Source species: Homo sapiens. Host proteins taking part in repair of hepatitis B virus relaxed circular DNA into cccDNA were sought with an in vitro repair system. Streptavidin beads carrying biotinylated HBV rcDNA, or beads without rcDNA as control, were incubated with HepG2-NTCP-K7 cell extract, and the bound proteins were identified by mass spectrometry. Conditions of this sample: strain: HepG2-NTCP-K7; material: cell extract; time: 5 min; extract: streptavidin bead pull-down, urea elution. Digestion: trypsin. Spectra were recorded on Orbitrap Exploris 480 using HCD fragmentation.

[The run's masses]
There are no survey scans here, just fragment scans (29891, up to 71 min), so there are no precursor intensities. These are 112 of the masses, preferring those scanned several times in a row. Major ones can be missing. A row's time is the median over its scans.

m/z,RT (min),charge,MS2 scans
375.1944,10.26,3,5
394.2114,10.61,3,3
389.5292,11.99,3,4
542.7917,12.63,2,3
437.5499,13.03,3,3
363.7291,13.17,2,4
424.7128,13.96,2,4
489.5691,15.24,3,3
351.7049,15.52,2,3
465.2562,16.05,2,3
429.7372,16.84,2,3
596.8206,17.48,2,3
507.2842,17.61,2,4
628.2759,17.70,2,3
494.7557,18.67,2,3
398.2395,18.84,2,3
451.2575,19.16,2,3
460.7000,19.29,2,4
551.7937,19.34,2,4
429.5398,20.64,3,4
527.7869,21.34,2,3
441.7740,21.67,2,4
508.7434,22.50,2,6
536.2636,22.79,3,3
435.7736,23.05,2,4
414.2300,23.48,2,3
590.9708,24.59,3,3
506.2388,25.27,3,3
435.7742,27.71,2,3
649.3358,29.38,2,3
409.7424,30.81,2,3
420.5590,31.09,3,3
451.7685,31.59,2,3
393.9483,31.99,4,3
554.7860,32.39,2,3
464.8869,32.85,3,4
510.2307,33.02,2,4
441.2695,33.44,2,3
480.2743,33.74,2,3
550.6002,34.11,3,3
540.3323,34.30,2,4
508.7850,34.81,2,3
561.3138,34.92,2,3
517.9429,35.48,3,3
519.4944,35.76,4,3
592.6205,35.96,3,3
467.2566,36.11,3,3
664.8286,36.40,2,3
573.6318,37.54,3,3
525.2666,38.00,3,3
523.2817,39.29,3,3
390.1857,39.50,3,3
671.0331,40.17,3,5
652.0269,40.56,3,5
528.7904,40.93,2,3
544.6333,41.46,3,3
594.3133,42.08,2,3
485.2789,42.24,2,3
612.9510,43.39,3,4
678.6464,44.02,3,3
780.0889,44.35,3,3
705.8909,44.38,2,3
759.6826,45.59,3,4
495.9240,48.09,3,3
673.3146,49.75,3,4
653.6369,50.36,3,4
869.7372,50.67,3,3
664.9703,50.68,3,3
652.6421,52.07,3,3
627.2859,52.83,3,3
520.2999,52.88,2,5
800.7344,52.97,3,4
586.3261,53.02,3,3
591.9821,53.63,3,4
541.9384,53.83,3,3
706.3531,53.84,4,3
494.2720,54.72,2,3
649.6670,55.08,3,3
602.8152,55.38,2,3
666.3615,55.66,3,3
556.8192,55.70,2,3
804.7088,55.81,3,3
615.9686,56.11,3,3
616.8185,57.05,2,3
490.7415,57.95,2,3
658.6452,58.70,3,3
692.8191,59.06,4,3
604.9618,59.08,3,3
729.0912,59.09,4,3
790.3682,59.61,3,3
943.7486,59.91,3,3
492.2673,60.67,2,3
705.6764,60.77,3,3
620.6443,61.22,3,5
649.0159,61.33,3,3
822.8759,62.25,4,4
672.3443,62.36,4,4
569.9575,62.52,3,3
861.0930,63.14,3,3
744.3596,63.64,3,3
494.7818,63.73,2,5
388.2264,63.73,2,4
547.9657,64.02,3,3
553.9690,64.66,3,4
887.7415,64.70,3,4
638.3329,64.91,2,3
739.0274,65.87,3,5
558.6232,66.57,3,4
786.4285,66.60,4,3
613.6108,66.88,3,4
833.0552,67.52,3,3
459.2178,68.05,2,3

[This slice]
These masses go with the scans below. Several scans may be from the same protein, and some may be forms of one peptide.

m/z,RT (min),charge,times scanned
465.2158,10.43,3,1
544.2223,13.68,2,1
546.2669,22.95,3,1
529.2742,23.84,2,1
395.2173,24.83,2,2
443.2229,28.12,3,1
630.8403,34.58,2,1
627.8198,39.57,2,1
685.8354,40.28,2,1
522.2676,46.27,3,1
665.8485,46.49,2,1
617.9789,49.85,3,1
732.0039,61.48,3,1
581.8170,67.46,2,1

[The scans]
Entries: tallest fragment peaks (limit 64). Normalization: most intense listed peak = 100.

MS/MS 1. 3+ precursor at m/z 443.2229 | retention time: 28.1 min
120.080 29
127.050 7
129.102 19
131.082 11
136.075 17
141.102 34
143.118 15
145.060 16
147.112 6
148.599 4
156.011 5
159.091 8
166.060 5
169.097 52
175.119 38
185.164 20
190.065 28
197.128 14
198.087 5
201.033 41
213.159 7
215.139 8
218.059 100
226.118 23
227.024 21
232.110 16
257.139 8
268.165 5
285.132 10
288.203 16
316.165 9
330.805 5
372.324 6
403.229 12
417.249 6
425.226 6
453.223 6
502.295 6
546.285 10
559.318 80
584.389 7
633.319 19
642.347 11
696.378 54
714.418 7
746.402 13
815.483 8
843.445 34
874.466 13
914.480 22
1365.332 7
Peak identities:
120.080,imm. F
141.102,int(PA-CO)
169.097,int(PA)
175.119,y1
190.065,a2
197.128,int(VP)
218.059,b2
257.139,int(FH-CO)
268.165,int(VPA)
285.132,int(FH)
316.165,int(PAF)
403.229,y3
453.223,int(PAFH)
502.295,y4
559.318,y5
696.378,y6
843.445,y7
914.480,y8
Potential peptides:
  GC(+57.02)VPAFHGVVER (confident)
From: Inositol-trisphosphate 3-kinase A (ITPKA, P23677)

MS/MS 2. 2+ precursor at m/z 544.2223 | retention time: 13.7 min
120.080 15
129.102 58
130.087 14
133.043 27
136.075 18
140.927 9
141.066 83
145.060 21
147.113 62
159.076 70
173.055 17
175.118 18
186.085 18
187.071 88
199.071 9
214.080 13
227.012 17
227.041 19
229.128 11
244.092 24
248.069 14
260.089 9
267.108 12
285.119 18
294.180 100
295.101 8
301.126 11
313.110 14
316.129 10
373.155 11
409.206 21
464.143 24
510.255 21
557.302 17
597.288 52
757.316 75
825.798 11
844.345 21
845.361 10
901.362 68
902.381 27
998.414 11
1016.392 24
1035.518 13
Peak identities:
120.080,imm. F
129.102,y1-H2O
130.087,y1-NH3
133.043,imm. C(cam)
145.060,int(GS)
147.113,y1
159.076,a2
173.055,int(DG)
187.071,b2
244.092,b3
248.069,int(SC(+57.02))
294.180,y2
313.110,b4-H2O
409.206,y3
464.143,int(C(+57.02)STD)
510.255,y4
597.288,y5
757.316,y6
844.345,y7
901.362,y8
1016.392,y9
Potential peptides:
  ADGSC(+57.02)STDFK (confident)
From: Inositol-trisphosphate 3-kinase A (ITPKA, P23677)

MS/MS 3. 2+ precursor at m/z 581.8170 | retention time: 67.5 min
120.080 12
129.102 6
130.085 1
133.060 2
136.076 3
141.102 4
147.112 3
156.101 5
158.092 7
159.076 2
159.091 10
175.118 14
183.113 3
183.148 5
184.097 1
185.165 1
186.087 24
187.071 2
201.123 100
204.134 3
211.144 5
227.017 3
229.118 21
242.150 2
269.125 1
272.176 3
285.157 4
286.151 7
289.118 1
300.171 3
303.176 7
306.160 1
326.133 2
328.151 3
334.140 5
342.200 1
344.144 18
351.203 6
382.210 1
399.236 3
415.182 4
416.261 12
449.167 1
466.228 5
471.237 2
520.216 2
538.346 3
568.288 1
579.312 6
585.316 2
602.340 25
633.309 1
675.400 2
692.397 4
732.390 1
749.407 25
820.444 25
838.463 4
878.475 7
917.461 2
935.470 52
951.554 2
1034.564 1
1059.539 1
Peak identities:
120.080,imm. F
129.102,y1-H2O
130.085,y1-NH3
147.112,y1
158.092,a2
159.091,imm. W
186.087,b2
204.134,y2
285.157,b3
351.203,y3
466.228,y4
471.237,b4
579.312,y5
692.397,y6
878.475,y7
1034.564,y9
Potential peptides:
  (+57.02)-AGVWLIDFGK (probable)
From: Inositol-trisphosphate 3-kinase A (ITPKA, P23677)

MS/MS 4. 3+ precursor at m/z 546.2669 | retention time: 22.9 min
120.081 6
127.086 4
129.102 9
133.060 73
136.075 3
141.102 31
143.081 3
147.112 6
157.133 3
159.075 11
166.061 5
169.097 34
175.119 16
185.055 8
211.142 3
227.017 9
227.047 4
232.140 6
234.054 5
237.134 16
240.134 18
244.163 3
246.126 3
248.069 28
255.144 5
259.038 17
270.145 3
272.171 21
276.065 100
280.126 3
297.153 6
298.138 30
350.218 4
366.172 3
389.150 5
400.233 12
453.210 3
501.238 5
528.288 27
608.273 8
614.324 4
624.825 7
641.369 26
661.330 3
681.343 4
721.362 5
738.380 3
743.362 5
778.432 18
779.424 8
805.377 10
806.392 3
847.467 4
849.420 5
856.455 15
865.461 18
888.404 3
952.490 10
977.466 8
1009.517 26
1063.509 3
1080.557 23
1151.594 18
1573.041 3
Peak identities:
141.102,int(PA-CO)
143.081,int(AA)
169.097,int(PA)
175.119,y1
211.142,int(LP)
240.134,int(PAA)
248.069,a2
255.144,y2-NH3
272.171,y2
276.065,b2
297.153,int(PAAG)
389.150,b3
400.233,y3
528.288,y4
624.825,y12^2
641.369,y5
778.432,y6
865.461,y7
952.490,y8
1009.517,y9
1080.557,y10
1151.594,y11
Potential peptides:
  DC(+57.02)LPAAGSSHLQQPR (confident)
From: Inositol-trisphosphate 3-kinase A (ITPKA, P23677)
Likely co-fragmented peptide: VHIEIGPDGR [z=2] - y2 232.140, b2 237.134, b3 350.218, y5 501.238, y6 614.324, y7 743.362, y8 856.455

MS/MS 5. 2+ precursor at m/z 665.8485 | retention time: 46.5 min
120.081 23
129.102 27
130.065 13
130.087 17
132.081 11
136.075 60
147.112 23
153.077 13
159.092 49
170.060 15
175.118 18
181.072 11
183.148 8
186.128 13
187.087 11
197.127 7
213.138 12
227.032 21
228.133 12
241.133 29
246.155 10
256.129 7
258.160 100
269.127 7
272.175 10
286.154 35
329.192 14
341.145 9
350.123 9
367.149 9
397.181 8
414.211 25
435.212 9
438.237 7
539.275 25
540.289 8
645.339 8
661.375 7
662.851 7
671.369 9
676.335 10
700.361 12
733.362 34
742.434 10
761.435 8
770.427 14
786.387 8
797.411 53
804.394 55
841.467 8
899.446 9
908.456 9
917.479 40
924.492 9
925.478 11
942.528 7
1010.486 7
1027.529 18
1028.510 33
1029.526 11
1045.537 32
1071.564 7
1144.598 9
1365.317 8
Peak identities:
120.081,imm. F
129.102,y1-H2O
130.087,y1-NH3
147.112,y1
159.092,imm. W
228.133,int(VQ)
258.160,a2
286.154,b2
397.181,b3-NH3
414.211,b3
438.237,y4
539.275,y5
676.335,y6
733.362,y7
786.387,y8-H2O
804.394,y8
917.479,y9
1027.529,y10-H2O
1028.510,y10-NH3
1045.537,y10
1144.598,y11
Potential peptides:
  WVQLAGHTGSFK (confident)
From: Inositol-trisphosphate 3-kinase A (ITPKA, P23677)

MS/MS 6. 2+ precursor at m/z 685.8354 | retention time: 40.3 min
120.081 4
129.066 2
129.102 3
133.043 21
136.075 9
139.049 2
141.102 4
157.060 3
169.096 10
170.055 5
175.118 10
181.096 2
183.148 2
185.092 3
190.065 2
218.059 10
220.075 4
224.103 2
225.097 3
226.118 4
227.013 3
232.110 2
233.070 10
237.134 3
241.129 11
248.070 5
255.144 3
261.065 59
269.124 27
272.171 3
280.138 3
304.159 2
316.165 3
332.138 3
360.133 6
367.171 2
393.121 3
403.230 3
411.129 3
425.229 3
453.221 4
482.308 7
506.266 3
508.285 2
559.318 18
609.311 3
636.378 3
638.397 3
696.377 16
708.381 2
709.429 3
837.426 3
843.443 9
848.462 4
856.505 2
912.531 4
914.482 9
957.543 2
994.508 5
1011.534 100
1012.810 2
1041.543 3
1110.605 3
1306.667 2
Compared with scan 1, this peptide measures about 43.01 Da heavier. Recurring here: that scan's y1, y3, y5, y6, y7 and y8. Shifted by that mass: that scan's b2 to 261.065.
Peak identities:
120.081,imm. F
133.043,imm. C(cam)
141.102,int(PA-CO)
169.096,int(PA)
175.118,y1
233.070,a2
261.065,b2
304.159,y2
316.165,int(PAF)
332.138,a3
360.133,b3
403.230,y3
453.221,int(PAFH)
506.266,y9^2
559.318,y5
609.311,int(PAFHGV)
696.377,y6
843.443,y7
914.482,y8
994.508,y9-NH3
1011.534,y9
1110.605,y10
Potential peptides:
  (+43.01)-GC(+57.02)VPAFHGVVER (probable)
From: Inositol-trisphosphate 3-kinase A (ITPKA, P23677)

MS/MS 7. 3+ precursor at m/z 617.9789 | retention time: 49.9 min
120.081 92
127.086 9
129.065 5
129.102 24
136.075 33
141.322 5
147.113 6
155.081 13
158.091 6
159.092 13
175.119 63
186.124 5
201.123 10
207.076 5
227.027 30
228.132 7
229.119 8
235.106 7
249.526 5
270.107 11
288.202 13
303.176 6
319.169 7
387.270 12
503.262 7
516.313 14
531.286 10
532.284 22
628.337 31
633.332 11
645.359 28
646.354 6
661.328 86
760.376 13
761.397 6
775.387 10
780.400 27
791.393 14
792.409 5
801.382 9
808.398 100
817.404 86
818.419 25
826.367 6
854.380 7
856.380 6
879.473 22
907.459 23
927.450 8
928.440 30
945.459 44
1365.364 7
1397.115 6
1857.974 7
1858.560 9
Peak identities:
120.081,b2-NH3^2
158.091,y1-NH3
175.119,y1
201.123,int(EV-CO)
228.132,int(VQ)
229.119,int(EV)
288.202,y2
387.270,y3
516.313,y4
532.284,b4
633.332,a5
645.359,y5
661.328,b5
760.376,y6
780.400,a6
808.398,b6
817.404,y7
879.473,a7
907.459,b7
927.450,y8-H2O
928.440,y8-NH3
945.459,y8
Potential peptides:
  RVFEEFVQGDEEVLR (confident)
From: Inositol-trisphosphate 3-kinase A (ITPKA, P23677)

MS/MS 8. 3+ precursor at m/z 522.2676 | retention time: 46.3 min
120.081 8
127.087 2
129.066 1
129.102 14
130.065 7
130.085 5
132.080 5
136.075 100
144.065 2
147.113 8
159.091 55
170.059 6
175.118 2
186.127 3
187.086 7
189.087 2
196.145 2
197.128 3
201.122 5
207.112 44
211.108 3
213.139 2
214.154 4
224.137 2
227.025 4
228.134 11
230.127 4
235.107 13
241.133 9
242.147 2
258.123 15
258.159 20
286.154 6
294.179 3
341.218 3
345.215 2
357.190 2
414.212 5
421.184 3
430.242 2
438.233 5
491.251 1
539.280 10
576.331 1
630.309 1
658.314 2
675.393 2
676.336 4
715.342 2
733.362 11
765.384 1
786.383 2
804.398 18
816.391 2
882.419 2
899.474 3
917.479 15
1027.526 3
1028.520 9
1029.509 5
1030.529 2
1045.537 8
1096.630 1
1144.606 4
Relative to scan 5, the neutral mass is about 234.10 Da heavier. Recurring here: that scan's y4, y5, y6, y7, y8, y9, y10 and y11.
Peak identities:
120.081,imm. F
129.066,int(AG)
129.102,y1-H2O
130.085,y1-NH3
136.075,imm. Y
147.113,y1
159.091,imm. W
207.112,a2
211.108,y4-NH3^2
214.154,int(QL-CO)
228.134,int(VQ)
230.127,int(AW-CO)
235.107,b2
242.147,int(QL)
258.123,int(AW)
258.159,int(WV-CO)
286.154,int(WV)
294.179,y2
341.218,int(VQL)
357.190,int(AWV)
414.212,int(WVQ)
421.184,b3
438.233,y4
539.280,y5
630.309,b5-H2O
676.336,y6
715.342,y7-H2O
733.362,y7
786.383,y8-H2O
804.398,y8
899.474,y9-H2O
917.479,y9
1027.526,y10-H2O
1028.520,y10-NH3
1045.537,y10
1144.606,y11
Potential peptides:
  YAWVQLAGHTGSFK (confident)
From: Inositol-trisphosphate 3-kinase A (ITPKA, P23677)

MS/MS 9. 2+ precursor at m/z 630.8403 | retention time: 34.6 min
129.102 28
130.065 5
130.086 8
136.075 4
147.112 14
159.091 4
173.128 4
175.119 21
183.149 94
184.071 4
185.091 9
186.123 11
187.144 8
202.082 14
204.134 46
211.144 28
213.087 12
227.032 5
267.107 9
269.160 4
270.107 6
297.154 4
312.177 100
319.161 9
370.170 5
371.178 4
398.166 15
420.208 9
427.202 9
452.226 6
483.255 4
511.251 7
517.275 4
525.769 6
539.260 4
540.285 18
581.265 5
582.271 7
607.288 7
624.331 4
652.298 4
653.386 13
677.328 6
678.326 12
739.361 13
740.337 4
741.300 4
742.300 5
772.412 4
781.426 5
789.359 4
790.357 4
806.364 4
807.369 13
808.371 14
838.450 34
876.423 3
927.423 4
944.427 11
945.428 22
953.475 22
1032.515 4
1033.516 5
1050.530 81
Peak identities:
175.119,y1
183.149,a2
185.091,int(PD-CO)
211.144,b2
213.087,int(PD)
270.107,int(PDG)
312.177,y2
398.166,int(PDGQ)
427.202,y3
511.251,int(PDGQI)
525.769,y9^2
540.285,y4
624.331,int(PDGQIL)
781.426,y6
838.450,y7
953.475,y8
1032.515,y9-H2O
1033.516,y9-H2O+i
1050.530,y9
Potential peptides:
  PLPDGQILDHR (confident)
From: Inositol-trisphosphate 3-kinase A (ITPKA, P23677)

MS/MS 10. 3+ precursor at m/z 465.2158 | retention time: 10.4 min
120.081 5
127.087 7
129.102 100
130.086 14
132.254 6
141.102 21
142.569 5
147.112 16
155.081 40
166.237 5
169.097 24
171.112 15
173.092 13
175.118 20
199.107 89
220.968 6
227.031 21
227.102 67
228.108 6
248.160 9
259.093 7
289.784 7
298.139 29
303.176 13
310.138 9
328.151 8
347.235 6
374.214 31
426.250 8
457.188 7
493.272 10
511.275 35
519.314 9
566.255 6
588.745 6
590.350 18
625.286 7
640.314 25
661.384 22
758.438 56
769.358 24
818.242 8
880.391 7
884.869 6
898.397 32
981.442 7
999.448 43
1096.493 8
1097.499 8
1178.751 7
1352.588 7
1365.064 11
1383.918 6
Peak identities:
141.102,int(AP-CO)
169.097,int(AP)
175.118,y1
199.107,a2
227.102,b2
228.108,b2+i
259.093,int(EE)
298.139,b3
303.176,y2
310.138,int(PTE-H2O)
328.151,int(PTE)
374.214,y3
457.188,int(PTEE)
511.275,y4
625.286,b6
640.314,y5
769.358,y6
880.391,y7-H2O
898.397,y7
981.442,y8-H2O
999.448,y8
1096.493,y9
1097.499,y9+i
Potential peptides:
  PEAPTEEEHAQR (confident)
From: Inositol-trisphosphate 3-kinase A (ITPKA, P23677)

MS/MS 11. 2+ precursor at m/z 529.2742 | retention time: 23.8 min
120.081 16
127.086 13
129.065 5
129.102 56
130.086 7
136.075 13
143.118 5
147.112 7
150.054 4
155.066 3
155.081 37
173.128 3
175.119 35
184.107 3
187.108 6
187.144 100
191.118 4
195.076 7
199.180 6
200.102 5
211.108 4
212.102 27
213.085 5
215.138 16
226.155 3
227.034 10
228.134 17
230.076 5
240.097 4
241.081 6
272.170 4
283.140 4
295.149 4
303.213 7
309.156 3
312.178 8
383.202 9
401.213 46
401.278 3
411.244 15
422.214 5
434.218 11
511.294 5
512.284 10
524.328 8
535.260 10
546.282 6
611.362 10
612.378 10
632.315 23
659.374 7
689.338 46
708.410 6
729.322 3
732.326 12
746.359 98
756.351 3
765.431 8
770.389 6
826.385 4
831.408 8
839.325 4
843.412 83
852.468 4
Peak identities:
127.086,int(PG-CO)
155.081,int(PG)
175.119,y1
187.144,a2
212.102,int(PGG)
215.138,b2
309.156,int(PGGP)
422.214,y9^2
434.218,y4
535.260,y5
632.315,y6
689.338,y7
746.359,y8
826.385,y9-NH3
843.412,y9
Potential peptides:
  TLPGGPTGMAR (confident)
From: Inositol-trisphosphate 3-kinase A (ITPKA, P23677)

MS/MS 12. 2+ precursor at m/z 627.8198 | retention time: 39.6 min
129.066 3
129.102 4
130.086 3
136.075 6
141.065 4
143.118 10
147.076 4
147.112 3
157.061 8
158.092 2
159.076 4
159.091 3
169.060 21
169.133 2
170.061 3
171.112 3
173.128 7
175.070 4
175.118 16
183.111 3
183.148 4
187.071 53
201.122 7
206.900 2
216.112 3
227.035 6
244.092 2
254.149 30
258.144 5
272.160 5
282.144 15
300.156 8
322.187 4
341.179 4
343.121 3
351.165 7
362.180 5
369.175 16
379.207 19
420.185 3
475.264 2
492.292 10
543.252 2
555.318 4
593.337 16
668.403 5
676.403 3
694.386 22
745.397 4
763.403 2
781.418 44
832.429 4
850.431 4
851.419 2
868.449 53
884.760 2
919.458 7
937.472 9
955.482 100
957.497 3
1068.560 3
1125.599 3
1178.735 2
Peak identities:
143.118,int(GI-CO)
147.076,int(SS-CO)
157.061,int(SS-H2O)
158.092,y1-NH3
159.076,a2
169.060,b2-H2O
171.112,int(GI)
173.128,int(IS-CO)
175.070,int(SS)
175.118,y1
183.111,int(IS-H2O)
187.071,b2
201.122,int(IS)
258.144,int(GIS)
272.160,a3
282.144,b3-H2O
300.156,b3
322.187,y2
362.180,y3-NH3
369.175,b4-H2O
379.207,y3
475.264,y4-NH3
492.292,y4
593.337,y5
694.386,y6
763.403,y7-H2O
781.418,y7
851.419,y8-NH3
868.449,y8
937.472,y9-H2O
955.482,y9
1068.560,y10
Potential peptides:
  EGISSSTTLGFR (confident)
From: Inositol-trisphosphate 3-kinase A (ITPKA, P23677)

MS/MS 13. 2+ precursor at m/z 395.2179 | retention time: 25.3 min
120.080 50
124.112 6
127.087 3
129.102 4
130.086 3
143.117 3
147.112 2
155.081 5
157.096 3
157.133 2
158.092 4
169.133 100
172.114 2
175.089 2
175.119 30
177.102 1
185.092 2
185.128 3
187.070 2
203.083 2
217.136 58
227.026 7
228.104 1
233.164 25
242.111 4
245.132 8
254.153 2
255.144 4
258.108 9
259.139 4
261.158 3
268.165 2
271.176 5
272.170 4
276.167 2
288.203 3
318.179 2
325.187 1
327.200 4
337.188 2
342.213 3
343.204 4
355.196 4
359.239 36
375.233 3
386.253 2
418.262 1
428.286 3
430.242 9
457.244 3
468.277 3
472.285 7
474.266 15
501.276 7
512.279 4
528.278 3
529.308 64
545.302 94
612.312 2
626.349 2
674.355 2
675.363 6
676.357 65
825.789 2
Peak identities:
157.133,int(AL-CO)
158.092,y1-NH3
175.089,int(MA-CO)
175.119,y1
185.128,int(AL)
187.070,int(AD)
203.083,int(MA)
217.136,a2
245.132,b2
258.108,int(ADA)
271.176,y2-NH3
288.203,y2
342.213,y3-NH3
359.239,y3
457.244,y4-NH3
474.266,y4
528.278,y5-NH3
545.302,y5
Potential peptides:
  LMADALR (confident)
From: Inositol-trisphosphate 3-kinase A (ITPKA, P23677)

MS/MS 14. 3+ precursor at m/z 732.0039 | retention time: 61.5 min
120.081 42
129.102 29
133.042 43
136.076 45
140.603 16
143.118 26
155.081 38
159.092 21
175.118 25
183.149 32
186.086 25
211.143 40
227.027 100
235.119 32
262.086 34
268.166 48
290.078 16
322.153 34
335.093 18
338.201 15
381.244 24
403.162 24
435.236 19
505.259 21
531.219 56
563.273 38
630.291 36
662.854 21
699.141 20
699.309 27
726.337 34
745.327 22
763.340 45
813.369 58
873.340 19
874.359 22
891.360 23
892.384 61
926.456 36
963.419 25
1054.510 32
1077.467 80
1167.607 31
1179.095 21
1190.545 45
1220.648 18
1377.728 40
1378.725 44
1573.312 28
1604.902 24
Peak identities:
129.102,y1-H2O
133.042,a1
262.086,a2
290.078,b2
403.162,b3
505.259,y4
531.219,b5
630.291,b6
745.327,y6-H2O
763.340,y6
891.360,b8
892.384,y7
963.419,y8
1077.467,y9
1190.545,y10
Potential peptides:
  C(+57.02)ELGAVC(+57.02)TIINAEEEEQTK (confident)
From: Transcription factor 20 (TCF20, Q9UGU0)
Likely co-fragmented peptide: IPGLLSPHPLLQLSYTATDR [z=3] - y1 175.118, b2 211.143, b3 268.166, b4 381.244, y5 563.273, y6 726.337, y7 813.369, y8 926.456, y9 1054.510, y12 1377.728

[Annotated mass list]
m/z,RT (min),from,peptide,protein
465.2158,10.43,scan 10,PEAPTEEEHAQR,ITPKA
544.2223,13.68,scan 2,ADGSC(+57.02)STDFK,ITPKA
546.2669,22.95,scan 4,DC(+57.02)LPAAGSSHLQQPR,ITPKA
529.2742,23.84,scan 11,TLPGGPTGMAR,ITPKA
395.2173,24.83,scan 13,LMADALR,ITPKA
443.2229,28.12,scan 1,GC(+57.02)VPAFHGVVER,ITPKA
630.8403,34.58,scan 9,PLPDGQILDHR,ITPKA
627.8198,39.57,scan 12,EGISSSTTLGFR,ITPKA
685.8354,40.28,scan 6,(+43.01)-GC(+57.02)VPAFHGVVER,ITPKA
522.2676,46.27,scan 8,YAWVQLAGHTGSFK,ITPKA
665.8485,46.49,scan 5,WVQLAGHTGSFK,ITPKA
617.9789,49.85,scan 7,RVFEEFVQGDEEVLR,ITPKA
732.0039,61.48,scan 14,C(+57.02)ELGAVC(+57.02)TIINAEEEEQTK,TCF20
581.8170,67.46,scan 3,(+57.02)-AGVWLIDFGK,ITPKA

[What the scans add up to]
- Scans 1, 2, 3, 4, 5, 6, 7, 8, 9, 10, 11, 12 and 13: 12 peptides of Inositol-trisphosphate 3-kinase A (ITPKA, P23677). These scans cover residues 2-12, 104-118, 186-199, 222-240, 297-308, 320-331, 338-347, 357-371, 410-419 and 422-432 of its 461 residues.